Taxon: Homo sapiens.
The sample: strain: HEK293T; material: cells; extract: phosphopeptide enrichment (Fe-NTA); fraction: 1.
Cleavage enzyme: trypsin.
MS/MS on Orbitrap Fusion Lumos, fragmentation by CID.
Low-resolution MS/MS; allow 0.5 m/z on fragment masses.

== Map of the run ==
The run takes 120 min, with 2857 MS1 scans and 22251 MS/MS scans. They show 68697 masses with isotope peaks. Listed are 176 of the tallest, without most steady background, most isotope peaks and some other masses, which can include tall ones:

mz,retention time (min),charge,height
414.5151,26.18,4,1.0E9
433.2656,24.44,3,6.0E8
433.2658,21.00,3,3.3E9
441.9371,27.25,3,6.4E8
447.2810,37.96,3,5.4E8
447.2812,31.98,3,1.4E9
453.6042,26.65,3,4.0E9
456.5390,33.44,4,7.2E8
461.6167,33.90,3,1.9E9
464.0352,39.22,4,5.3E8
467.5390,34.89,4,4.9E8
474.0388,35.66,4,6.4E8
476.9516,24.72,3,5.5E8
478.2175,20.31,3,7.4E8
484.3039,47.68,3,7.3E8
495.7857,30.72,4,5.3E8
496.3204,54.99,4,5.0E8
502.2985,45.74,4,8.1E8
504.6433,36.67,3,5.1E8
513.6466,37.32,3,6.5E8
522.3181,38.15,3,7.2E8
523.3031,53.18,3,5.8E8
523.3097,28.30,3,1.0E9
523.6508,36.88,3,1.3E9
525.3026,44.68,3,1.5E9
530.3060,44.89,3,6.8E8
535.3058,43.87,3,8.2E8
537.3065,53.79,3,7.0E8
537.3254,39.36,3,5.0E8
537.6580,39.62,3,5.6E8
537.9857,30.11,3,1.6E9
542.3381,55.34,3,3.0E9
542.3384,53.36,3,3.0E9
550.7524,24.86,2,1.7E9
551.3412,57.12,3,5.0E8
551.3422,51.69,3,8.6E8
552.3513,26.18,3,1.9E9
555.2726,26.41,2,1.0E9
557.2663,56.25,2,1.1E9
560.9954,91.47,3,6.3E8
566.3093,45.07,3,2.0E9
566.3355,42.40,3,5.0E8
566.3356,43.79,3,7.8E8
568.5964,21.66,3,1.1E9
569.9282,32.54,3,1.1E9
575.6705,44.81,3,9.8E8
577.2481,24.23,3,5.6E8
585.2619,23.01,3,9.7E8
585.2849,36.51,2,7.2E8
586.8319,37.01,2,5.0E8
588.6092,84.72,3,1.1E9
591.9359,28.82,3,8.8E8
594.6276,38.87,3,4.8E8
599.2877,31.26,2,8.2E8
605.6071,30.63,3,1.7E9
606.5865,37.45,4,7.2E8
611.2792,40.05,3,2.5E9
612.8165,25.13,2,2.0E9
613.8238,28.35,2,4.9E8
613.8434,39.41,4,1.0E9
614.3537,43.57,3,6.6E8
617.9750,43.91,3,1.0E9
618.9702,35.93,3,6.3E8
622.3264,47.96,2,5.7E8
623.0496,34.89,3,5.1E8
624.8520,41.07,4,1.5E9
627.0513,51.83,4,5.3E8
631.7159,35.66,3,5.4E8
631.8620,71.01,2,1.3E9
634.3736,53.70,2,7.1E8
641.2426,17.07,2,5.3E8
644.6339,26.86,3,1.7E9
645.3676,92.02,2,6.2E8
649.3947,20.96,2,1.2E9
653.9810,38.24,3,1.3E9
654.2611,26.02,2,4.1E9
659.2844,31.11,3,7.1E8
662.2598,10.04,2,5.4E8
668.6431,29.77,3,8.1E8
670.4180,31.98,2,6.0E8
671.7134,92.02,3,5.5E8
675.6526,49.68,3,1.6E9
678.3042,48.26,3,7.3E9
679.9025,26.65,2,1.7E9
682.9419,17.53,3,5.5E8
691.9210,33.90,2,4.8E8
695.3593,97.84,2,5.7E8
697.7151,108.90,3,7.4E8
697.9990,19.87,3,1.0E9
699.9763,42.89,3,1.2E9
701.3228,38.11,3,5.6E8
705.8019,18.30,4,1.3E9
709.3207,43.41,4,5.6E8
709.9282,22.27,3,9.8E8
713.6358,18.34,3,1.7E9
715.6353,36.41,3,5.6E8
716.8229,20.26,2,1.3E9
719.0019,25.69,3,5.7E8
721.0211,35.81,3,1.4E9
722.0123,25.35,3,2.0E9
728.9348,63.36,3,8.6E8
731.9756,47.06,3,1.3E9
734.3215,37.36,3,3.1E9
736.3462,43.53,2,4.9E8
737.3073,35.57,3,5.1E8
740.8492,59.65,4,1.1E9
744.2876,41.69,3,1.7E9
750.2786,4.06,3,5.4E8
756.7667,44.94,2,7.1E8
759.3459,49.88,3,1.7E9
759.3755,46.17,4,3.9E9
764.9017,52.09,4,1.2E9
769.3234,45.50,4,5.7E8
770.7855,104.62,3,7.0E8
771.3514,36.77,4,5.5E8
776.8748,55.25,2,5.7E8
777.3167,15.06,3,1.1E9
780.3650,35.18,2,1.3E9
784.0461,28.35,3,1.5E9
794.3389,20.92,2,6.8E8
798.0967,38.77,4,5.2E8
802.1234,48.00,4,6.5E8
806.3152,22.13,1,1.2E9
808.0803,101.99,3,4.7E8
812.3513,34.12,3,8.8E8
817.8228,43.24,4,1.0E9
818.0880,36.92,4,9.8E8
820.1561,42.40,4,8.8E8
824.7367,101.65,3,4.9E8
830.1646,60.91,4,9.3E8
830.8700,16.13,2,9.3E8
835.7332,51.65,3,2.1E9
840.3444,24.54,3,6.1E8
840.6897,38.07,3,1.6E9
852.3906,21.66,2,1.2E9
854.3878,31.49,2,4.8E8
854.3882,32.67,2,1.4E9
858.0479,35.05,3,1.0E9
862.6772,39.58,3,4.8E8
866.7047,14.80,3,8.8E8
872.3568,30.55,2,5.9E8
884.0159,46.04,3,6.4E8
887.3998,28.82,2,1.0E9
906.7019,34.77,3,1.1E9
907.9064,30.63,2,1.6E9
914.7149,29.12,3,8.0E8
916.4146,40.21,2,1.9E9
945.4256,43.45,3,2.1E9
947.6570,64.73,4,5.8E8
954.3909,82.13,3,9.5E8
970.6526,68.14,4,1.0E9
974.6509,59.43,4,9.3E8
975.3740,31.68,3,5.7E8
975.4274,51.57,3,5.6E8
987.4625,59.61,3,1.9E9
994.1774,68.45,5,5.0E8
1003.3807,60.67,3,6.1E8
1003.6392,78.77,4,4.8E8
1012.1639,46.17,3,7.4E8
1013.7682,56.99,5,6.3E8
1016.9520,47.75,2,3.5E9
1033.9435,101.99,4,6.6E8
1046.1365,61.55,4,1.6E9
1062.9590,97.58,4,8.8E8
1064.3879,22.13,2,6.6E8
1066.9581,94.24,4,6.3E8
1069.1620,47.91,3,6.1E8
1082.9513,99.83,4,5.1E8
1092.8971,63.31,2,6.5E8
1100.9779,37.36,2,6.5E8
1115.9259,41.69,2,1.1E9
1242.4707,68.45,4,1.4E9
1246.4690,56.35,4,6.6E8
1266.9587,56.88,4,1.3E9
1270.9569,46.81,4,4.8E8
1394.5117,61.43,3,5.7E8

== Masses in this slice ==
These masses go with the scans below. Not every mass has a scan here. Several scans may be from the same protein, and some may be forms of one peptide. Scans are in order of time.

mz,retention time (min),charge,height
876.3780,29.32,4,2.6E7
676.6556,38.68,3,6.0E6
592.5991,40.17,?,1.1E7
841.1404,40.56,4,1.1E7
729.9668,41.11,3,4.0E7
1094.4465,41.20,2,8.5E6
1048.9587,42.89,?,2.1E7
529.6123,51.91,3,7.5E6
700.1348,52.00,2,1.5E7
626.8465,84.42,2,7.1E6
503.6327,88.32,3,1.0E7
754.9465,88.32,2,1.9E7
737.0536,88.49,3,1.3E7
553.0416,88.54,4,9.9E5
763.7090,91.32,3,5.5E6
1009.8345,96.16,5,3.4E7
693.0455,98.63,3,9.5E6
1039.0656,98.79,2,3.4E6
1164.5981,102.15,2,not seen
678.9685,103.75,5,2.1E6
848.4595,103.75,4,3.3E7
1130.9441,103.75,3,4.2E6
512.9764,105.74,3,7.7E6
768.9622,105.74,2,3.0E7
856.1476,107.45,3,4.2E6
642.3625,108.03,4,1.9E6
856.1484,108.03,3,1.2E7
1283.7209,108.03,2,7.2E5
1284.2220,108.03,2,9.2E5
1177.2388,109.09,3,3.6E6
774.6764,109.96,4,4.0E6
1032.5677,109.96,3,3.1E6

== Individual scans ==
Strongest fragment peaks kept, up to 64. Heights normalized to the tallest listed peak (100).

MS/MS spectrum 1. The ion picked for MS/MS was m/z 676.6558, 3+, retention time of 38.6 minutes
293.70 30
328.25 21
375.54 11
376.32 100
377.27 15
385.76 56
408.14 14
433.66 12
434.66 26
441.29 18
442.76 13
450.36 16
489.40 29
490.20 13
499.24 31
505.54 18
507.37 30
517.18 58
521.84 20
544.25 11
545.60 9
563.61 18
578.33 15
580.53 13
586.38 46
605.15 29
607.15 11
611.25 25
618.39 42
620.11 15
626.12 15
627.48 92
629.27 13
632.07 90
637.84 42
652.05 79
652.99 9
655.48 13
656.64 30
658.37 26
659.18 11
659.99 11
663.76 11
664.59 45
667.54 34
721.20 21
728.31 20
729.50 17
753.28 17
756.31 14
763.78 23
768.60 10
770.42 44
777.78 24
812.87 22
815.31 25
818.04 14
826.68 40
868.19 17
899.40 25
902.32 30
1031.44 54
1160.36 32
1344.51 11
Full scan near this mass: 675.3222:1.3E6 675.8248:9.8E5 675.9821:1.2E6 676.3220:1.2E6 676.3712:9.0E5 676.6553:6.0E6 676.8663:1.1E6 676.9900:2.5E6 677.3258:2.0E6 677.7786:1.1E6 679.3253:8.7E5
Fragment annotation:
  376.32 y1
  489.40 y2
  586.38 y3
  293.70 y3++
  753.28 y4
  868.19 y5
  434.66 y5++
  563.61 y7++
  607.15 y8++
  756.31 y11++
  517.18 b3
  728.31 b5
  815.31 b6
  902.32 b7
  1031.44 b8
  1160.36 b9
  826.68 b13++
  655.48 y4-H3PO4
  328.25 y4-H3PO4++
  385.76 y5-H3PO4++
  899.40 y6-H3PO4
  450.36 y6-H3PO4++
  442.76 b7-H2O++
  507.37 b8-H2O++
  629.27 b10-H2O++
  1344.51 b11-H3PO4
  721.20 b12-H3PO4++
  777.78 b13-H3PO4++
  818.04 b13-H2O++
  499.24 b3-H2O or y6++
  770.42 b12++ or y5-H3PO4
  377.27 y1 M+1
Rank 1: [TMT6plex]-SEAPNSSEEDS[Phospho]PIK[TMT6plex] (confidence 99%)

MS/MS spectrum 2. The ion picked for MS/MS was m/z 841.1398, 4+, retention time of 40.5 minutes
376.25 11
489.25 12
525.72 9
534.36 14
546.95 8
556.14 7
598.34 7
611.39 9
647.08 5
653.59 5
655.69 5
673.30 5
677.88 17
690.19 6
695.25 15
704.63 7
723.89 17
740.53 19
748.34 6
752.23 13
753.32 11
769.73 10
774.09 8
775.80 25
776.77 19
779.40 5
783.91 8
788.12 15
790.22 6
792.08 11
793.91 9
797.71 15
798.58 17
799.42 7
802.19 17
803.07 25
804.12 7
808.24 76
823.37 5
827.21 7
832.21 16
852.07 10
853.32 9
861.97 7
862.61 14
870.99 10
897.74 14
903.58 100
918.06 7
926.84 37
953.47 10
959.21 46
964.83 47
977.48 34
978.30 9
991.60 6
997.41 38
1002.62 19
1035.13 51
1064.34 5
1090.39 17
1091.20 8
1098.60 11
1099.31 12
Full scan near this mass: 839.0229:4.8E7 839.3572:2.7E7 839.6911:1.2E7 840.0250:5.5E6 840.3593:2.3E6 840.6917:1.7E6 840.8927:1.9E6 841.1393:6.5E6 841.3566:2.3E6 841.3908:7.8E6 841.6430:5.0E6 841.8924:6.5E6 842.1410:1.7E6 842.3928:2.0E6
Fragment annotation: nothing assigned
Rank 1: no peptide assigned

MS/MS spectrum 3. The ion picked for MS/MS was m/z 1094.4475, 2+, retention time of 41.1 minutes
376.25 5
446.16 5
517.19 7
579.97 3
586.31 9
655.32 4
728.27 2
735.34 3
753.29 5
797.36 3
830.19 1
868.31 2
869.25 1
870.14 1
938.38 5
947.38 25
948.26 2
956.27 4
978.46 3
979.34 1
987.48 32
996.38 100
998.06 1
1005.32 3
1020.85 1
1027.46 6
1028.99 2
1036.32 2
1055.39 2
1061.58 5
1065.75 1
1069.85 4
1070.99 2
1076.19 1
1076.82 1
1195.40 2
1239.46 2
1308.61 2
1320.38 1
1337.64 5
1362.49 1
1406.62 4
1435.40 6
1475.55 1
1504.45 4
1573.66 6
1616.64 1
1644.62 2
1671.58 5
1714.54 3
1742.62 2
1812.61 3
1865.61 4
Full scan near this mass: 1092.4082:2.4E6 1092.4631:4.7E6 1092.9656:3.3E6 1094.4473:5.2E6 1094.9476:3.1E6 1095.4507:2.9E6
Relative to scan 1, the neutral mass is about 159.93 Da heavier. Shared peaks include that scan's b3, b5, y1, y3, y4 and y5. Shifted by that mass: scan 1's b9 to 1320.38.
Fragment annotation:
  376.25 y1
  586.31 y3
  753.29 y4
  868.31 y5
  1671.58 y11
  1742.62 y12
  446.16 b2
  517.19 b3
  728.27 b5
  1320.38 b9
  1435.40 b10
  1812.61 b13
  655.32 y4-H3PO4
  735.34 y4-H2O
  1195.40 y8-H3PO4
  1362.49 y9-H3PO4
  1573.66 y11-H3PO4
  1644.62 y12-H3PO4
  797.36 b6-H3PO4
  1504.45 b11-H3PO4
  1714.54 b13-H3PO4
  869.25 y5 M+1
Rank 1: [TMT6plex]-SEAPNS[Phospho]S[Phospho]EEDS[Phospho]PIK[TMT6plex] (confidence 98%)

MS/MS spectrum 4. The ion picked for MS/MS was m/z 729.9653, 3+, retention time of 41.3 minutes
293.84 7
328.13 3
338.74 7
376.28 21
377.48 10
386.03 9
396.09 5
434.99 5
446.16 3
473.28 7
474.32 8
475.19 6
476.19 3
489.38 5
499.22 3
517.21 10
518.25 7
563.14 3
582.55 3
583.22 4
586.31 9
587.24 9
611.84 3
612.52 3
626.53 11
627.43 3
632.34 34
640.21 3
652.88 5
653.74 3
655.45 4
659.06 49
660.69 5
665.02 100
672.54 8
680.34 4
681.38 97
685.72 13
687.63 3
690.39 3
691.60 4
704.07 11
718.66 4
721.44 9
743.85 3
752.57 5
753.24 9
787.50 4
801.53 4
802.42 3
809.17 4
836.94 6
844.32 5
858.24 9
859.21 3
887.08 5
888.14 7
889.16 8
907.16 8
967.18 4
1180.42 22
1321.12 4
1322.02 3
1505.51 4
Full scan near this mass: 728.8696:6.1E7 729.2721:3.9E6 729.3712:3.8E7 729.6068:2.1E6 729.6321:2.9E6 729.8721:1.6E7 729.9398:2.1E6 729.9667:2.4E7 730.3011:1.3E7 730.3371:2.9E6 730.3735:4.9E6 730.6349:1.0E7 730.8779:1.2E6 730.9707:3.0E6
The same neutral mass as scan 3, in a different charge state and at about the same time. Recurring here: scan 3's b2, b3, y1, y3 and y4.
Fragment annotation:
  376.28 y1
  489.38 y2
  586.31 y3
  293.84 y3++
  753.24 y4
  446.16 b2
  517.21 b3
  660.69 b9++
  907.16 b13++
  655.45 y4-H3PO4
  328.13 y4-H3PO4++
  386.03 y5-H3PO4++
  611.84 b9-H3PO4++
  858.24 b13-H3PO4++
Rank 1: [TMT6plex]-SEAPNS[Phospho]S[Phospho]EEDS[Phospho]PIK[TMT6plex] (confidence 90%)

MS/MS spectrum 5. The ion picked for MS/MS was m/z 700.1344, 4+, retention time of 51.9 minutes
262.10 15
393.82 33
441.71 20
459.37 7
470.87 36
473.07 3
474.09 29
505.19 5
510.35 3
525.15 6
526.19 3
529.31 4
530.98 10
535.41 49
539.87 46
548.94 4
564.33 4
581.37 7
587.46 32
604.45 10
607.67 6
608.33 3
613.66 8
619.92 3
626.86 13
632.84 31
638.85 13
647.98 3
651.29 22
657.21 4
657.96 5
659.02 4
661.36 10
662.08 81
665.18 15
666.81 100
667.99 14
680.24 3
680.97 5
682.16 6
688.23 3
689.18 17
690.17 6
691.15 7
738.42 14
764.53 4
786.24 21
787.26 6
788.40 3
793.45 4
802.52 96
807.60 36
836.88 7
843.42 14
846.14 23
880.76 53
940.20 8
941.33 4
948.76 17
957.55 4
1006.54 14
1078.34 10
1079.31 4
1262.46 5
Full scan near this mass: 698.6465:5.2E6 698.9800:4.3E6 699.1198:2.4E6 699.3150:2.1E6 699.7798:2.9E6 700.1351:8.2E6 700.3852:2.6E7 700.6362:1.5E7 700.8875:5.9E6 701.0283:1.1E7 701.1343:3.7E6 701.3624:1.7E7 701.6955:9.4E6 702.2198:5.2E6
Fragment annotation:
  262.10 y2
  689.18 y6
  786.24 y7
  393.82 y7++
  470.87 y9++
  738.42 y14++
  587.46 b1
  662.08 b6++
  802.52 b9++
  846.14 b10++
  548.94 y11-H3PO4++
  880.76 b11-H3PO4++
  957.55 b13-H3PO4++
  638.85 b13-H3PO4+++
  843.42 y8 or y16++
  1006.54 b13++ or b14-H3PO4++
  690.17 y6 M+1
  787.26 y7 M+1
Rank 1: [TMT6plex]-K[TMT6plex]K[TMT6plex]PAPLPPSSS[Phospho]PGPPSQDSR (confidence 85%); or [TMT6plex]-K[TMT6plex]K[TMT6plex]PAPLPPSS[Phospho]SPGPPSQDSR (confidence 5%); or [TMT6plex]-K[TMT6plex]K[TMT6plex]PAPLPPS[Phospho]SSPGPPSQDSR (confidence 5%)
The fragments leave the site open.

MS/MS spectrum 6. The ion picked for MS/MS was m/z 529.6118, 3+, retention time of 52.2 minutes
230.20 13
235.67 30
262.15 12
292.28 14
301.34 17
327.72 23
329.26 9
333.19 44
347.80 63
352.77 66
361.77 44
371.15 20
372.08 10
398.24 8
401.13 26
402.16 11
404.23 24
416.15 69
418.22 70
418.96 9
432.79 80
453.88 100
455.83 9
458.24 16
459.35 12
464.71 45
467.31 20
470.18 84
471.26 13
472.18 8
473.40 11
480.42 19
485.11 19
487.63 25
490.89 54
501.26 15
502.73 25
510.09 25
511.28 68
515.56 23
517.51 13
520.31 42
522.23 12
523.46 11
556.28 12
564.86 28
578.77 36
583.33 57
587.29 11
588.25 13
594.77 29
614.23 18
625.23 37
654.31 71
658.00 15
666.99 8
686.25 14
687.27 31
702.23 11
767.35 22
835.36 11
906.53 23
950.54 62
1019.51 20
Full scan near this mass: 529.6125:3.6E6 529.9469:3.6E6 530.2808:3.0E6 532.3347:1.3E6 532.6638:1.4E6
Fragment annotation:
  262.15 y2
  333.19 y3
  470.18 y4
  235.67 y4++
  583.33 y5
  292.28 y5++
  654.31 y6
  327.72 y6++
  767.35 y7
  432.79 y8++
  301.34 b1
  398.24 b2
  485.11 b3
  556.28 b4
  625.23 b5-H3PO4
  361.77 b6-H3PO4++
  418.22 b7-H3PO4++
  906.53 b8-H3PO4
  453.88 b8-H3PO4++
  1019.51 b9-H3PO4
  578.77 b10-H3PO4++
  658.00 b12-H3PO4++
  502.73 b8++ or y10-H3PO4++
  471.26 y4 M+1
Rank 1: [TMT6plex]-APSAS[Phospho]PLALHASR (confidence 98%)

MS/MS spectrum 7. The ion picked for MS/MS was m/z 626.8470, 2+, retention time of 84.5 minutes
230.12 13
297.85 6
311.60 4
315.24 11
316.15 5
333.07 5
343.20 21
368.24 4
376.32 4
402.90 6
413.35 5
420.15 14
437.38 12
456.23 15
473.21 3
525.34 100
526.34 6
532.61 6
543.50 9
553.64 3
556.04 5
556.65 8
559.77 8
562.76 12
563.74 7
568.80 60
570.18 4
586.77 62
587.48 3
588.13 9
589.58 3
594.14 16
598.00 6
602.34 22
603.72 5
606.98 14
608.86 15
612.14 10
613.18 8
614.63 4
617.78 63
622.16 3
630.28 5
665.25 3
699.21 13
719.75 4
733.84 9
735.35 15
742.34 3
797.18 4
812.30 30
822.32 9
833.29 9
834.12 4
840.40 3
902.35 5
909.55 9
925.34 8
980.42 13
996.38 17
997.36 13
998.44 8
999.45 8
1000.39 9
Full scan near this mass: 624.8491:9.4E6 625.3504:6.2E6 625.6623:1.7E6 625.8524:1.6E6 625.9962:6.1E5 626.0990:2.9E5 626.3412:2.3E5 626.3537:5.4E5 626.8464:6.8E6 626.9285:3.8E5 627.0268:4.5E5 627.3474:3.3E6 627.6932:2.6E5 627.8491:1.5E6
Fragment annotation:
  333.07 y3
  420.15 y4
  630.28 y6
  797.18 y7
  343.20 b1
  456.23 b2
  833.29 b5
  699.21 y7-H3PO4
  812.30 y8-H3PO4
  525.34 b3-H3PO4
  622.16 b4-H3PO4
  735.35 b5-H3PO4
  822.32 b6-H3PO4
  902.35 b6-H2O
  909.55 b7-H3PO4
  980.42 b8-H3PO4
  315.24 a1
  617.78 p-H2O++
  526.34 b3-H3PO4 M+1
  834.12 b5 M+1
Rank 1: [TMT6plex]-LLS[Phospho]PLSSAR (confidence 99%)

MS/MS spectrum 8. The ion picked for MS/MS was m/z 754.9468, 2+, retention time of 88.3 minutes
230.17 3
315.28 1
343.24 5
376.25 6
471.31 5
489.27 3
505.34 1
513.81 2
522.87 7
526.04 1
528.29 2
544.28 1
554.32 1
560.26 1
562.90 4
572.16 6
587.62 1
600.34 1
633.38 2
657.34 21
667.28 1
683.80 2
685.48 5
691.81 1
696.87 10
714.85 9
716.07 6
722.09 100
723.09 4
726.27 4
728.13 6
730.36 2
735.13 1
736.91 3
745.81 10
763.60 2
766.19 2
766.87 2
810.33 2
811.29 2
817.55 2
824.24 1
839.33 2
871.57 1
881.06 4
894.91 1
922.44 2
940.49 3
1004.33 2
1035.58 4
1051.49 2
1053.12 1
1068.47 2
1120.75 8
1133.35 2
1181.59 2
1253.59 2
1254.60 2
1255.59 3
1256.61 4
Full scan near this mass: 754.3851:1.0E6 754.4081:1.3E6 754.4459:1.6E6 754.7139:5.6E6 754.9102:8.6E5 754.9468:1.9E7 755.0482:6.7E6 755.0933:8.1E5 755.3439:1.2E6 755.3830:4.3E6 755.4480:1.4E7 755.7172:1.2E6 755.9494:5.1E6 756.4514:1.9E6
Fragment annotation:
  376.25 y1
  489.27 y2
  657.34 y4
  343.24 b1
  572.16 b3
  685.48 b4
  726.27 y5-H3PO4
  839.33 y6-H3PO4
  940.49 y7-H3PO4
  1068.47 y8-H3PO4
  922.44 b7-H3PO4
  1035.58 b8-H3PO4
  745.81 p-H2O++
Rank 1: [TMT6plex]-LQTLS[Phospho]PALK[TMT6plex] (confidence 99%)

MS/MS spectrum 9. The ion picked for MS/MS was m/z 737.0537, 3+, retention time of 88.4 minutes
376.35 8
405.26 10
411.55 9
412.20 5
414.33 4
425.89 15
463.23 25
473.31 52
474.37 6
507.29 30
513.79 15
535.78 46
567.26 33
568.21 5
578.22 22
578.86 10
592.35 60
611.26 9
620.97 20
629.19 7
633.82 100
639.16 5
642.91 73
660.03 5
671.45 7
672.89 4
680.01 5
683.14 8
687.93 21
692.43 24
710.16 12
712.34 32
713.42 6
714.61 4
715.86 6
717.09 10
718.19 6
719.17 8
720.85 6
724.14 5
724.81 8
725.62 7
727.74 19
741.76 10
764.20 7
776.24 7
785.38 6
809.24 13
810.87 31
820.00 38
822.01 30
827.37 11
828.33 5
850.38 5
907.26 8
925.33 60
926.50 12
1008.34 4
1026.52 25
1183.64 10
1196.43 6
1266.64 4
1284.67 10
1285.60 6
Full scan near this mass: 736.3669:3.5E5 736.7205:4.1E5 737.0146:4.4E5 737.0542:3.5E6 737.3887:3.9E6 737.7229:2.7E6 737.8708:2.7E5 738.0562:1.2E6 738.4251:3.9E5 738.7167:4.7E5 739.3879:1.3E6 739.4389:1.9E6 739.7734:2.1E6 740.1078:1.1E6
Fragment annotation:
  376.35 y1
  473.31 y2
  925.33 y6
  463.23 y6++
  1026.52 y7
  513.79 y7++
  1196.43 y9
  822.01 y12++
  567.26 b3
  850.38 b5
  425.89 b5++
  507.29 b6++
  535.78 b7++
  1183.64 b8
  592.35 b8++
  1284.67 b9
  642.91 b9++
  741.76 b11++
  785.38 b12++
  827.37 y6-H3PO4
  414.33 y6-H3PO4++
  671.45 y10-H2O++
  412.20 b2-H2O
  1266.64 b9-H2O
  633.82 b9-H2O++
  820.00 b13-H3PO4++
  474.37 y2 M+1
  568.21 b3 M+1
  926.50 y6 M+1
  1285.60 b9 M+1
Rank 1: [TMT6plex]-SLHPWYGITPTSS[Phospho]PK[TMT6plex] (confidence 95%)

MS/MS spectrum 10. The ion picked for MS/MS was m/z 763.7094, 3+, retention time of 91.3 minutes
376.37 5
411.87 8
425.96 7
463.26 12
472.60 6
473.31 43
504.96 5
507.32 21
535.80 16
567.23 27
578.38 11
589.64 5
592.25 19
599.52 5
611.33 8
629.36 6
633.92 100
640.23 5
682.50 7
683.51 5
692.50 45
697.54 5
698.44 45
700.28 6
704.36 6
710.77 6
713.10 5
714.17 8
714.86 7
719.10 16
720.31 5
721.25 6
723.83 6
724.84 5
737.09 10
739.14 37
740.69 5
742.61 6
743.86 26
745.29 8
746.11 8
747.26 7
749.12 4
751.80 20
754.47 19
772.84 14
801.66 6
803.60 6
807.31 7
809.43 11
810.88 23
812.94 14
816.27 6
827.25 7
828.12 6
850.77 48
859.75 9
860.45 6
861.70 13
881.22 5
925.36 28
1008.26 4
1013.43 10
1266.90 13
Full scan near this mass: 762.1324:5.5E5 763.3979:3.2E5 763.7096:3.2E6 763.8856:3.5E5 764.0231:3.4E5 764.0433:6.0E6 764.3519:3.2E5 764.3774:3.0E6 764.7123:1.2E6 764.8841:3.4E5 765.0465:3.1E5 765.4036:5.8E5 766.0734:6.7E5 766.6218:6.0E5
Compared with scan 9, this peptide measures about 79.97 Da heavier. Shared peaks include scan 9's b3, b6++, b7++, b8++, y2, y6 and y6++. Moved by the same mass, divided by the ion's charge: scan 9's y12++ to 861.70.
Fragment annotation:
  473.31 y2
  640.23 y3
  925.36 y6
  463.26 y6++
  861.70 y12++
  567.23 b3
  1013.43 b6
  507.32 b6++
  535.80 b7++
  592.25 b8++
  629.36 y4-H3PO4
  589.64 y9-H3PO4++
  812.94 y12-H3PO4++
  633.92 b9-H3PO4++
  682.50 b10-H3PO4++
  772.84 b11-H2O++
  816.27 b12-H2O++
  859.75 b13-H3PO4++
Rank 1: [TMT6plex]-SLHPWYGIT[Phospho]PTSS[Phospho]PK[TMT6plex] (confidence 85%); or [TMT6plex]-SLHPWYGIT[Phospho]PTS[Phospho]SPK[TMT6plex] (confidence 10%); or [TMT6plex]-SLHPWYGIT[Phospho]PT[Phospho]SSPK[TMT6plex] (confidence 5%)
The fragments leave the site open.

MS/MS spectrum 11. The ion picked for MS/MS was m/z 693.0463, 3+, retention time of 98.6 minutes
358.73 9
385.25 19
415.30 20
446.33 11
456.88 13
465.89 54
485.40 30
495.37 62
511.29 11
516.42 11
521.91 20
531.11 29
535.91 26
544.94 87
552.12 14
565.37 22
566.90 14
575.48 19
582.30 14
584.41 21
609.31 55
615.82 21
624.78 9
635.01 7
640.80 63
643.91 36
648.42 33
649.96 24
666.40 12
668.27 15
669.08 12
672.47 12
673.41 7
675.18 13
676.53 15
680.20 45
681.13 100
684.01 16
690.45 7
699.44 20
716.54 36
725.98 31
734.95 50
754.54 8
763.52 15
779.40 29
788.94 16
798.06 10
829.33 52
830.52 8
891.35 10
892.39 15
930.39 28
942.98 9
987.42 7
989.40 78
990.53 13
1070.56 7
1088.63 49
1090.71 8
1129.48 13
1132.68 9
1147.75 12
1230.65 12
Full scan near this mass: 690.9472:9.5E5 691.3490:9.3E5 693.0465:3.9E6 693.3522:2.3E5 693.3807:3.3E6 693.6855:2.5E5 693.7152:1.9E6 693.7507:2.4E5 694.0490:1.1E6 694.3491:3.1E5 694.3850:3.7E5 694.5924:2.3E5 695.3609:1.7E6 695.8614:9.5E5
Fragment annotation:
  385.25 y3
  552.12 y4
  609.31 y5
  680.20 y6
  779.40 y7
  892.39 y8
  989.40 y9
  495.37 y9++
  1090.71 y10
  624.78 y12++
  681.13 y13++
  531.11 b3
  716.54 b5
  829.33 b6
  930.39 b7
  987.42 b8
  1088.63 b9
  544.94 b9++
  649.96 b11++
  734.95 b13++
  763.52 b14++
  511.29 y5-H3PO4
  582.30 y6-H3PO4
  891.35 y9-H3PO4
  446.33 y9-H3PO4++
  1070.56 b9-H2O
  535.91 b9-H2O++
  584.41 b10-H2O++
  640.80 b11-H2O++
  690.45 b12-H2O++
  725.98 b13-H2O++
  754.54 b14-H2O++
  798.06 b15-H3PO4++
  942.98 b17-H2O++
  699.44 b12++ or b5-NH3
  990.53 y9 M+1
Rank 1: [TMT6plex]-TSLQGLTGTPLVAGS[Phospho]PIR (confidence 99%)

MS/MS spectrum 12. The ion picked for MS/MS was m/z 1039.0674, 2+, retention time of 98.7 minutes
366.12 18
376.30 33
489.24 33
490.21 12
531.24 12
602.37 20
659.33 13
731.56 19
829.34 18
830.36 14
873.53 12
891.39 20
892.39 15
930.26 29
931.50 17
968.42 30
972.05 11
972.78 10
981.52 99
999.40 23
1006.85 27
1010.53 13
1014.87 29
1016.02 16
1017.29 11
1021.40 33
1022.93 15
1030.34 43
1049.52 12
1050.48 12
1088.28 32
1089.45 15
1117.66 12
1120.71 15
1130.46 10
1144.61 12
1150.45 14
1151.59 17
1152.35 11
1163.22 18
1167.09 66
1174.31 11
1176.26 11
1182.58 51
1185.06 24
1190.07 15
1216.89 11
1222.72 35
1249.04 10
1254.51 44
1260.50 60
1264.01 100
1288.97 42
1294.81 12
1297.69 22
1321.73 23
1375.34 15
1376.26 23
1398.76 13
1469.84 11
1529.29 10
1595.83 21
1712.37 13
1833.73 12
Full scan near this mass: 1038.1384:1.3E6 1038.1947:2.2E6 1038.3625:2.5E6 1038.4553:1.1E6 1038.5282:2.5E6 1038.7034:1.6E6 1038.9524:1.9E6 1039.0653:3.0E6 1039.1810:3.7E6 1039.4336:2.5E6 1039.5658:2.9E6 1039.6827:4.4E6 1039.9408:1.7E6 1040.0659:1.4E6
Fragment annotation:
  531.24 b3
  659.33 b4
  829.34 b6
  891.39 y9-H3PO4
  1049.52 y11-H3PO4
  1030.34 p-H2O++
Rank 1: [TMT6plex]-TSLQGLTGTPLVAGS[Phospho]PIR (confidence 85%); or [TMT6plex]-TSLQGLTGT[Phospho]PLVAGSPIR (confidence 10%)
The fragments leave the site open.

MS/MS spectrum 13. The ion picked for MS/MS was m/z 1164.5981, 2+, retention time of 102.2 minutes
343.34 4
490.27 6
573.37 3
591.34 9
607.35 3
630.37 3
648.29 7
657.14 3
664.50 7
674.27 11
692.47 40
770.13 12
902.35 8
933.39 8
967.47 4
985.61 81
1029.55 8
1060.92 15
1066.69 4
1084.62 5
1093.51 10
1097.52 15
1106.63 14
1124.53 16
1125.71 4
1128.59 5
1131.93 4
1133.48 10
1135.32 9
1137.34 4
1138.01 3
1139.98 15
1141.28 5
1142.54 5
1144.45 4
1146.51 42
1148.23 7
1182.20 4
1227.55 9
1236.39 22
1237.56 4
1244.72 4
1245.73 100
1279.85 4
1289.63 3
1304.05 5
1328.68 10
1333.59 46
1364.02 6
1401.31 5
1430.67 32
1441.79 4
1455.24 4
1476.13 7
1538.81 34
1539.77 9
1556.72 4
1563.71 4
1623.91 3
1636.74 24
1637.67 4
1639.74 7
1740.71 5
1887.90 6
Fragment annotation:
  607.35 y4
  933.39 y6
  1245.73 y9
  1636.74 y12
  343.34 b1
  490.27 b2
  591.34 b3
  692.47 b4
  902.35 b6
  1227.55 y9-H2O
  1328.68 y10-H3PO4
  1441.79 y11-H3PO4
  1538.81 y12-H3PO4
  1639.74 y13-H3PO4
  1740.71 y14-H3PO4
  1887.90 y15-H3PO4
  573.37 b3-H2O
  674.27 b4-H2O
  985.61 b7-H3PO4
  1623.91 b12-H3PO4
  664.50 a4
  1637.67 y12 M+1
Rank 1: [TMT6plex]-IFTTPLT[Phospho]PSQYYSGSK[TMT6plex] (confidence 99%)

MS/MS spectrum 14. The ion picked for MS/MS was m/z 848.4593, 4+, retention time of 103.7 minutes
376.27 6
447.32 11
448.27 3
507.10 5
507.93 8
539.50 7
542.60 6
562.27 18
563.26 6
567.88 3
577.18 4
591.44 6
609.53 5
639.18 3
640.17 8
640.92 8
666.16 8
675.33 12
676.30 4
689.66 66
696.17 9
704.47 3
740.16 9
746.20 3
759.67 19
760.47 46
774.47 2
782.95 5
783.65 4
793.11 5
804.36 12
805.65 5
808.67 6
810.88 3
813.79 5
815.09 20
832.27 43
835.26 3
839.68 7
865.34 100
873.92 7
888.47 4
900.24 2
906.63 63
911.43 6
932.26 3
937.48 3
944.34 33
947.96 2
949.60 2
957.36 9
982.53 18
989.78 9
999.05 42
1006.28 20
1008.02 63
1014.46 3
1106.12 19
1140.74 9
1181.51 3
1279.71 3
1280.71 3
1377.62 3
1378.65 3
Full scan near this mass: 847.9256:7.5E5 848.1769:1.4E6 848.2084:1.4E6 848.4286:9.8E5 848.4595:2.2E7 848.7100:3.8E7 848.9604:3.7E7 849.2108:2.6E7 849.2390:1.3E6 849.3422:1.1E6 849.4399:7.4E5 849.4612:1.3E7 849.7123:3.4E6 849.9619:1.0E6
Fragment annotation:
  447.32 y2
  562.27 y3
  675.33 y4
  804.36 y5
  1014.46 y7
  507.93 y7++
  1181.51 y8
  1280.71 y9
  1377.62 y10
  689.66 y10++
  740.16 y11++
  832.27 y13++
  696.17 b10++
  759.67 b11++
  865.34 b13++
  957.36 b15++
  1008.02 b16++
  982.53 b24+++
  1279.71 y10-H3PO4
  782.95 y13-H3PO4++
  839.68 y14-H3PO4++
  448.27 y2 M+1
  563.26 y3 M+1
  676.30 y4 M+1
Rank 1: [TMT6plex]-TGHILHPEYLQPLPSTPVS[Phospho]PIELDAK[TMT6plex] (confidence 99%)

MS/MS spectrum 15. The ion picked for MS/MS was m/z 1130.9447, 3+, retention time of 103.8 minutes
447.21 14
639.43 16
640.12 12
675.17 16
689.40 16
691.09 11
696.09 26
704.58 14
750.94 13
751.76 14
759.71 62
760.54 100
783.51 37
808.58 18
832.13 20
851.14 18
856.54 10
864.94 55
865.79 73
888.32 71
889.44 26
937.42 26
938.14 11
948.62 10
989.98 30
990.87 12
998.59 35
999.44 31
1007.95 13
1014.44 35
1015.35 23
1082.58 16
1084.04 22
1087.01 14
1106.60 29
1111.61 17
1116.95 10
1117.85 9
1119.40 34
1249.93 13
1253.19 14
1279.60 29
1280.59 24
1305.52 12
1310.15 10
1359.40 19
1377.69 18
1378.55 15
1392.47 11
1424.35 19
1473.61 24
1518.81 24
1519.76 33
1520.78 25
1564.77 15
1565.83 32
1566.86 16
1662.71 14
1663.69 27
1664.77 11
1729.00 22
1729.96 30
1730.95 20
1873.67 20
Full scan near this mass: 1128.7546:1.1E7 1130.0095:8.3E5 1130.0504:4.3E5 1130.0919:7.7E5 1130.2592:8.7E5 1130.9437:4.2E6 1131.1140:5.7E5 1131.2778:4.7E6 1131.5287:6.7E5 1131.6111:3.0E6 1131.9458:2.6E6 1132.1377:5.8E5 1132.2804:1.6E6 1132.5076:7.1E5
Same neutral mass as scan 14, in a different charge state and at about the same time. Recurring here: that scan's b13++, b16++, y2, y4, y7, y10, y10++ and y13++.
Fragment annotation:
  447.21 y2
  675.17 y4
  1014.44 y7
  1377.69 y10
  689.40 y10++
  1565.83 y12
  783.51 y12++
  1662.71 y13
  832.13 y13++
  937.42 y15++
  639.43 b9++
  696.09 b10++
  1518.81 b11
  759.71 b11++
  808.58 b12++
  1729.00 b13
  864.94 b13++
  1007.95 b16++
  704.58 b17+++
  1279.60 y10-H3PO4
  691.09 y11-H3PO4++
  1564.77 y13-H3PO4
  998.59 b16-H2O++
  888.32 y14++ or b6
  1015.35 y7 M+1
  1378.55 y10 M+1
  1566.86 y12 M+1
Rank 1: [TMT6plex]-TGHILHPEYLQPLPSTPVS[Phospho]PIELDAK[TMT6plex] (confidence 95%)

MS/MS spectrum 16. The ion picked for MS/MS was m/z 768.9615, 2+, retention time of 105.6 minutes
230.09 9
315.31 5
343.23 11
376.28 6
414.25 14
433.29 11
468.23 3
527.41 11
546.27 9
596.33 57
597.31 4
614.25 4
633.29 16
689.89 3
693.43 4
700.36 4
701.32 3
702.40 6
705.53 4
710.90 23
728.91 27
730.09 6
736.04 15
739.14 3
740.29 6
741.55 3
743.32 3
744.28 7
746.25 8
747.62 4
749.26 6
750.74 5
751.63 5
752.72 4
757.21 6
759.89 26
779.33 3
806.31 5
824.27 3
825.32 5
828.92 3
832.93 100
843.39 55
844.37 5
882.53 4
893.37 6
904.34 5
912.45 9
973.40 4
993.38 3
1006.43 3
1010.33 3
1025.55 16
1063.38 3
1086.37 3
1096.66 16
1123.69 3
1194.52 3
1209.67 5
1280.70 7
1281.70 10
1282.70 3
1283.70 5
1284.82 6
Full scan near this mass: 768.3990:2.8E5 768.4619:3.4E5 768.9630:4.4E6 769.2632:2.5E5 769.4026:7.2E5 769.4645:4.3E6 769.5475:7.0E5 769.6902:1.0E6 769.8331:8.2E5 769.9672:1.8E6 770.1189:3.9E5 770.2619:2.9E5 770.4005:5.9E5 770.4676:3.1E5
Fragment annotation:
  376.28 y1
  433.29 y2
  546.27 y3
  633.29 y4
  843.39 y6
  1123.69 y8
  1194.52 y9
  343.23 b1
  414.25 b2
  527.41 b3
  904.34 b6
  912.45 y7-H3PO4
  1025.55 y8-H3PO4
  1096.66 y9-H3PO4
  596.33 b4-H3PO4
  693.43 b5-H3PO4
  806.31 b6-H3PO4
  893.37 b7-H3PO4
  973.40 b7-H2O
  1006.43 b8-H3PO4
  315.31 a1
  759.89 p-H2O++
  597.31 b4-H3PO4 M+1
  844.37 y6 M+1
Rank 1: [TMT6plex]-LALS[Phospho]PLSLGK[TMT6plex] (confidence 99%)

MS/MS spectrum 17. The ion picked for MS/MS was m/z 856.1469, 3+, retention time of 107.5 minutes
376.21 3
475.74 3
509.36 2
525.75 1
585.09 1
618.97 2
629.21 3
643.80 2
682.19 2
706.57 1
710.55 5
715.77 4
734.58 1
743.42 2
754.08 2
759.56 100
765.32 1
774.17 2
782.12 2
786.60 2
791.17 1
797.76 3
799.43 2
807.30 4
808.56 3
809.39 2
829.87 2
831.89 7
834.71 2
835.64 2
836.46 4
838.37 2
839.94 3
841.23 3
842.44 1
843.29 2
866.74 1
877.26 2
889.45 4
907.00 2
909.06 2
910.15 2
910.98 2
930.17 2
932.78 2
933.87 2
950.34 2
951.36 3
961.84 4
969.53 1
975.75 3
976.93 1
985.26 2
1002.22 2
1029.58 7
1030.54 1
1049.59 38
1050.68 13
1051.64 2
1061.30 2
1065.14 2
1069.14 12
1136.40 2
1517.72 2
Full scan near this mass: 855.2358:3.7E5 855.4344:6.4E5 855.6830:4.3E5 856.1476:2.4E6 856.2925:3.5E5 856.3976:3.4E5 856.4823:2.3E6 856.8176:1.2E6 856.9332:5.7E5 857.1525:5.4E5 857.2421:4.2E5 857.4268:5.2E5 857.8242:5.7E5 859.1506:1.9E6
Fragment annotation:
  376.21 y1
  759.56 y12++
  950.34 b8
  1049.59 b9
  799.43 b15++
  951.36 y6-H2O
  710.55 y12-H3PO4++
  1050.68 b9 M+1
Rank 1: [TMT6plex]-GSPLLGPVVPGPSPIPS[Phospho]VTEK[TMT6plex] (confidence 55%); or [TMT6plex]-GSPLLGPVVPGPSPIPSVT[Phospho]EK[TMT6plex] (confidence 25%); or [TMT6plex]-GSPLLGPVVPGPS[Phospho]PIPSVTEK[TMT6plex] (confidence 20%)
The fragments leave the site open.

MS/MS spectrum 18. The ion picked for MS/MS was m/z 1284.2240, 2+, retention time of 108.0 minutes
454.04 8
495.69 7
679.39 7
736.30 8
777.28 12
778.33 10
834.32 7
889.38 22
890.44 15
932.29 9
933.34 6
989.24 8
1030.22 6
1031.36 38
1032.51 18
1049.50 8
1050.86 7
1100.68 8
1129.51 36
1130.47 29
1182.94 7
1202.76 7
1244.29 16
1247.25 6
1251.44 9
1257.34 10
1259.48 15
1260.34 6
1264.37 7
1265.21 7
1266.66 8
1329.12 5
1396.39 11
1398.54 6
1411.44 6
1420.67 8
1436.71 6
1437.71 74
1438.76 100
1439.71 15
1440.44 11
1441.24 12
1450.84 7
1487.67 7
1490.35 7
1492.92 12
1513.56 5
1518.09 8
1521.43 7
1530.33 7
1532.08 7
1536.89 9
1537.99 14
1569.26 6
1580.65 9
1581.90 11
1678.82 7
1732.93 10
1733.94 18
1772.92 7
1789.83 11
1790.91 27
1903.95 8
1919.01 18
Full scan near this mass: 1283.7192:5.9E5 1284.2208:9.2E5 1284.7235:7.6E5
Fragment annotation:
  889.38 y6
  1437.71 y12
  1536.89 y13
  1732.93 y15
  1789.83 y16
  454.04 b2
  777.28 b5
  834.32 b6
  1129.51 b9
  1266.66 y10-NH3
  1420.67 y12-NH3
  1772.92 y16-NH3
  679.39 b5-H3PO4
  736.30 b6-H3PO4
  1031.36 b9-H3PO4
  890.44 y6 M+1
  1032.51 b9-H3PO4 M+1
  1130.47 b9 M+1
Rank 1: [TMT6plex]-GS[Phospho]PLLGPVVPGPSPIPSVTEK[TMT6plex] at M+1 (confidence 65%)

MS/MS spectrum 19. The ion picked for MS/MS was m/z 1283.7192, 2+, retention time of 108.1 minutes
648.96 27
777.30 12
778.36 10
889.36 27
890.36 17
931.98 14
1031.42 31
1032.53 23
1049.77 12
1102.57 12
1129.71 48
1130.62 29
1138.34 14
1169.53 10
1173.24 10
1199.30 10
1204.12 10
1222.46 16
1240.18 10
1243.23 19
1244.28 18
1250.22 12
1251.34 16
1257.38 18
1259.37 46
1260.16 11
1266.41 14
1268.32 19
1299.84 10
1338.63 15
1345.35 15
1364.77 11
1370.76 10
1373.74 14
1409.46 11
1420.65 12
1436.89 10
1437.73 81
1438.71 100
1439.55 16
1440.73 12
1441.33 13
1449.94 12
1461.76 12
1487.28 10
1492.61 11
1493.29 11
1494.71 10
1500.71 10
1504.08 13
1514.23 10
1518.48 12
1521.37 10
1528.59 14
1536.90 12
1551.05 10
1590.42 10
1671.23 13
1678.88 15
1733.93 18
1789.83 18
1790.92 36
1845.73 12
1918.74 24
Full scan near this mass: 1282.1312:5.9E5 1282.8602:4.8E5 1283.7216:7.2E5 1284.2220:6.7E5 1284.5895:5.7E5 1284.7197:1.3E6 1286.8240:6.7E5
Fragment annotation:
  889.36 y6
  1437.73 y12
  1536.90 y13
  1789.83 y16
  777.30 b5
  1129.71 b9
  1169.53 y9-NH3
  1420.65 y12-NH3
  1031.42 b9-H3PO4
  890.36 y6 M+1
  1032.53 b9-H3PO4 M+1
  1130.62 b9 M+1
Rank 1: [TMT6plex]-GS[Phospho]PLLGPVVPGPSPIPSVTEK[TMT6plex] (confidence 90%)

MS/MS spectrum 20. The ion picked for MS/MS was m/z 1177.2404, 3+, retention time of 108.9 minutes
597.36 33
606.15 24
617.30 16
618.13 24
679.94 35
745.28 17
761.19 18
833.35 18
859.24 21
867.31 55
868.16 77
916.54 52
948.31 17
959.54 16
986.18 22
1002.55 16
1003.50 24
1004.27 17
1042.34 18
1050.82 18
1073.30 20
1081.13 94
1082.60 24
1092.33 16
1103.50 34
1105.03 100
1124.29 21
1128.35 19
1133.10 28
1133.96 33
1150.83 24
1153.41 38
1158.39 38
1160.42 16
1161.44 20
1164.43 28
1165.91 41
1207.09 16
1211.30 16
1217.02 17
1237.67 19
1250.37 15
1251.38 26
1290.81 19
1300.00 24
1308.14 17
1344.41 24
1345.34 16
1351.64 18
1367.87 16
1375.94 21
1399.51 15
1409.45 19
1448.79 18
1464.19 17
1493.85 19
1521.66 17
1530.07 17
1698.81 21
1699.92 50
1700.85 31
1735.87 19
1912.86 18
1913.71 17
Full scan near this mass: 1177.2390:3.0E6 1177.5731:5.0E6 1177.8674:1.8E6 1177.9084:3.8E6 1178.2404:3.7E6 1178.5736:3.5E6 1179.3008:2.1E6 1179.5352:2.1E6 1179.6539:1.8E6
Fragment annotation:
  617.30 y4
  745.28 y5
  1002.55 y8
  1103.50 y9
  1698.81 y14
  1160.42 y19++
  606.15 b12++
  761.19 b14++
  833.35 b16++
  916.54 b17++
  1308.14 b24++
  1521.66 b29++
  867.31 b17-H3PO4++
  1344.41 b26-H3PO4++
Rank 1: [TMT6plex]-SSGGSGGGPLSHFYSGS[Phospho]PTSYFTSGLQAGLK[TMT6plex] (confidence 55%); or [TMT6plex]-SSGGSGGGPLSHFYS[Phospho]GSPTSYFTSGLQAGLK[TMT6plex] (confidence 10%); or [TMT6plex]-SSGGS[Phospho]GGGPLSHFYSGSPTSYFTSGLQAGLK[TMT6plex] (confidence 5%); or [TMT6plex]-SS[Phospho]GGSGGGPLSHFYSGSPTSYFTSGLQAGLK[TMT6plex] (confidence 5%)
The fragments leave the site open.

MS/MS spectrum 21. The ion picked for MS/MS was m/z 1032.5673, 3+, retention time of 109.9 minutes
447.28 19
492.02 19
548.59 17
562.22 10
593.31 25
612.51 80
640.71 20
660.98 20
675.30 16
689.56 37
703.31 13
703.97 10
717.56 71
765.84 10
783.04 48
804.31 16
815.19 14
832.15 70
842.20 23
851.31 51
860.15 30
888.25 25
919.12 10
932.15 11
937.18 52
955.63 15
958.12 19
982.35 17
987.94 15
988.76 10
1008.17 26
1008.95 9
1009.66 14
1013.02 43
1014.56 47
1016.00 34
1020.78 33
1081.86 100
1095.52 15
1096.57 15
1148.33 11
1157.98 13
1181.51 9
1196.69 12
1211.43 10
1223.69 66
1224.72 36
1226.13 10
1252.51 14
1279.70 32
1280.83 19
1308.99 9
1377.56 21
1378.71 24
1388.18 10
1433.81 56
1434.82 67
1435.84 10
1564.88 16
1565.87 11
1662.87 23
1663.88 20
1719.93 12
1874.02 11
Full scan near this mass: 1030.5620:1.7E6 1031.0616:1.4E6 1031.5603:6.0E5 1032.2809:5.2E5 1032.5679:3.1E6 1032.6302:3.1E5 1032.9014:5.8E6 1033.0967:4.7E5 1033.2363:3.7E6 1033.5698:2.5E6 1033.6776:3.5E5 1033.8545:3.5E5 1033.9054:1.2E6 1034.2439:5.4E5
Relative to scan 14, the neutral mass is about 295.13 Da lighter. The peaks in common include that scan's y2, y3, y4, y5, y7, y8, y10++ and y13++. Moved by the same mass, divided by the ion's charge: scan 14's b10++ to 548.59 (b7++ here), b11++ to 612.51 (b8++ here), b13++ to 717.56 (b10++ here), b16++ to 860.15 (b13++ here).
Fragment annotation:
  447.28 y2
  562.22 y3
  675.30 y4
  804.31 y5
  1014.56 y7
  1181.51 y8
  689.56 y10++
  1662.87 y13
  832.15 y13++
  937.18 y15++
  1252.51 y20++
  593.31 b3
  492.02 b6++
  1095.52 b7
  548.59 b7++
  1223.69 b8
  612.51 b8++
  660.98 b9++
  1433.81 b10
  717.56 b10++
  765.84 b11++
  860.15 b13++
  958.12 b15++
  1211.43 b19++
  1279.70 y10-H3PO4
  1564.88 y13-H3PO4
  640.71 y9++ or y10-H3PO4++
  783.04 y13-H3PO4++ or y12++
  888.25 y15-H3PO4++ or y14++
  1377.56 y10 or y22++
  1224.72 b8 M+1
  1280.83 y10-H3PO4 M+1
  1565.87 y13-H3PO4 M+1
  1663.88 y13 M+1
Rank 1: [TMT6plex]-ILHPEYLQPLPSTPVS[Phospho]PIELDAK[TMT6plex] (confidence 99%)

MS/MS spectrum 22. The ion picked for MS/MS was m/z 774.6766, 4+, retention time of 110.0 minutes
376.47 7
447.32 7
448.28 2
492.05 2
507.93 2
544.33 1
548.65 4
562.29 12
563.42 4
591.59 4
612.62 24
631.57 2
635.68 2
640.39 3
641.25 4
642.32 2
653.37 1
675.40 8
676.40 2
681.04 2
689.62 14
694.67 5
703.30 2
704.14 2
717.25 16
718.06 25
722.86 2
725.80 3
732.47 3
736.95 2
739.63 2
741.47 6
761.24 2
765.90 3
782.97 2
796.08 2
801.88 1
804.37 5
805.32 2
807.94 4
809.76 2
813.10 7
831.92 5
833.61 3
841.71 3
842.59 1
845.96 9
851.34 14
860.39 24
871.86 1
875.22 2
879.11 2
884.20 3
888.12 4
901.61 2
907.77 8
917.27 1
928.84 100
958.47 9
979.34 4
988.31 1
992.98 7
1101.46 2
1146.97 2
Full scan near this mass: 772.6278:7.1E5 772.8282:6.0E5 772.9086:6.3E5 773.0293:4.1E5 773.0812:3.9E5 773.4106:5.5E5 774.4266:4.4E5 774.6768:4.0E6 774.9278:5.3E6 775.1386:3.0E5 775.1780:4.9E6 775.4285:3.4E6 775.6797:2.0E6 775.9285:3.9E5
The same neutral mass as scan 21, at another charge and at about the same time. Shared peaks include scan 21's b13++, b15++, y2, y3, y4, y5, y10++ and y13++.
Fragment annotation:
  447.32 y2
  562.29 y3
  675.40 y4
  804.37 y5
  507.93 y7++
  689.62 y10++
  831.92 y13++
  612.62 b8++
  717.25 b10++
  765.90 b11++
  860.39 b13++
  958.47 b15++
  640.39 y10-H3PO4++
  782.97 y13-H3PO4++
  888.12 y15-H3PO4++
  448.28 y2 M+1
  563.42 y3 M+1
  676.40 y4 M+1
  805.32 y5 M+1
Rank 1: [TMT6plex]-ILHPEYLQPLPSTPVS[Phospho]PIELDAK[TMT6plex] (confidence 90%); or [TMT6plex]-ILHPEYLQPLPST[Phospho]PVSPIELDAK[TMT6plex] (confidence 10%)
The fragments leave the site open.

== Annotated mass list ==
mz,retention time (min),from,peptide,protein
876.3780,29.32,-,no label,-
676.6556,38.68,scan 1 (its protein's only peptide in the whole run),[TMT6plex]-SEAPNSSEEDS[Phospho]PIK[TMT6plex],ZZZ3 (rests on one peptide)
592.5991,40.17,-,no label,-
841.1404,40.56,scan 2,no label,-
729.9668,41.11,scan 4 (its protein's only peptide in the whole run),[TMT6plex]-SEAPNS[Phospho]S[Phospho]EEDS[Phospho]PIK[TMT6plex],ZZZ3 (rests on one peptide)
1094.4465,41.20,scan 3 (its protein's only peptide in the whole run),[TMT6plex]-SEAPNS[Phospho]S[Phospho]EEDS[Phospho]PIK[TMT6plex],ZZZ3 (rests on one peptide)
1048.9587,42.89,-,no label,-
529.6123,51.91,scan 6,[TMT6plex]-APSAS[Phospho]PLALHASR,MICALL1
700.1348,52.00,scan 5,[TMT6plex]-K[TMT6plex]K[TMT6plex]PAPLPPSSS[Phospho]PGPPSQDSR (site uncertain),MICALL1
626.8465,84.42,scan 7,[TMT6plex]-LLS[Phospho]PLSSAR,RAVER1
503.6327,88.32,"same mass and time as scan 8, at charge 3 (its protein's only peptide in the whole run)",[TMT6plex]-LQTLS[Phospho]PALK[TMT6plex],ORC1 (rests on one peptide)
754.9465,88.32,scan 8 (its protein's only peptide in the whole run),[TMT6plex]-LQTLS[Phospho]PALK[TMT6plex],ORC1 (rests on one peptide)
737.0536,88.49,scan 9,[TMT6plex]-SLHPWYGITPTSS[Phospho]PK[TMT6plex],MICALL1
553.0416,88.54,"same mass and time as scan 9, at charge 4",[TMT6plex]-SLHPWYGITPTSS[Phospho]PK[TMT6plex],MICALL1
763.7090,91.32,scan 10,[TMT6plex]-SLHPWYGIT[Phospho]PTSS[Phospho]PK[TMT6plex] (site uncertain),MICALL1
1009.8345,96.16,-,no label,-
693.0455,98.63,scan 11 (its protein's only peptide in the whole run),[TMT6plex]-TSLQGLTGTPLVAGS[Phospho]PIR,ISL2 (rests on one peptide)
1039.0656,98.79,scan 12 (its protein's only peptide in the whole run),[TMT6plex]-TSLQGLTGTPLVAGS[Phospho]PIR (site uncertain),ISL2 (rests on one peptide)
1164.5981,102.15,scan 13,[TMT6plex]-IFTTPLT[Phospho]PSQYYSGSK[TMT6plex],CENPF
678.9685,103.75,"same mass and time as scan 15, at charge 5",[TMT6plex]-TGHILHPEYLQPLPSTPVS[Phospho]PIELDAK[TMT6plex],ZNF503
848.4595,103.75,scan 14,[TMT6plex]-TGHILHPEYLQPLPSTPVS[Phospho]PIELDAK[TMT6plex],ZNF503
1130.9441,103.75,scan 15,[TMT6plex]-TGHILHPEYLQPLPSTPVS[Phospho]PIELDAK[TMT6plex],ZNF503
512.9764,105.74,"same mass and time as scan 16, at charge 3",[TMT6plex]-LALS[Phospho]PLSLGK[TMT6plex],CENPF
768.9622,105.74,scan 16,[TMT6plex]-LALS[Phospho]PLSLGK[TMT6plex],CENPF
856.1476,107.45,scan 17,[TMT6plex]-GSPLLGPVVPGPSPIPS[Phospho]VTEK[TMT6plex] (site uncertain),CENPF
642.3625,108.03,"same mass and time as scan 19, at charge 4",[TMT6plex]-GS[Phospho]PLLGPVVPGPSPIPSVTEK[TMT6plex],CENPF
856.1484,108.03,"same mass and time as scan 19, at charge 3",[TMT6plex]-GS[Phospho]PLLGPVVPGPSPIPSVTEK[TMT6plex],CENPF
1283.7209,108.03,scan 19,[TMT6plex]-GS[Phospho]PLLGPVVPGPSPIPSVTEK[TMT6plex],CENPF
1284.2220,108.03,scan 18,[TMT6plex]-GS[Phospho]PLLGPVVPGPSPIPSVTEK[TMT6plex] at M+1 (uncertain),"CENPF, if the peptide is right"
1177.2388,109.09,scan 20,[TMT6plex]-SSGGSGGGPLSHFYSGS[Phospho]PTSYFTSGLQAGLK[TMT6plex] (uncertain),"RAVER1, if the peptide is right"
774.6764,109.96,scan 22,[TMT6plex]-ILHPEYLQPLPSTPVS[Phospho]PIELDAK[TMT6plex] (site uncertain),ZNF503
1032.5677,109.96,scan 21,[TMT6plex]-ILHPEYLQPLPSTPVS[Phospho]PIELDAK[TMT6plex],ZNF503

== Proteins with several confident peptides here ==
- Scans 5, 6, 9 and 10: 3 peptides of MICAL-like protein 1 (MICALL1, Q8N3F8). These scans cover residues 381-400, 459-473 and 482-494 of its 863 residues.
- Scans 13, 16, 17 and 19: 3 peptides of Centromere protein F (CENPF, P49454). These scans cover residues 148-163, 2899-2919 and 3020-3029 of its 3114 residues. Scan 18 may belong here too.
- Scans 14, 15, 21 and 22: 2 peptides of Zinc finger protein 503 (ZNF503, Q96F45). These scans cover residues 84-109 of its 646 residues.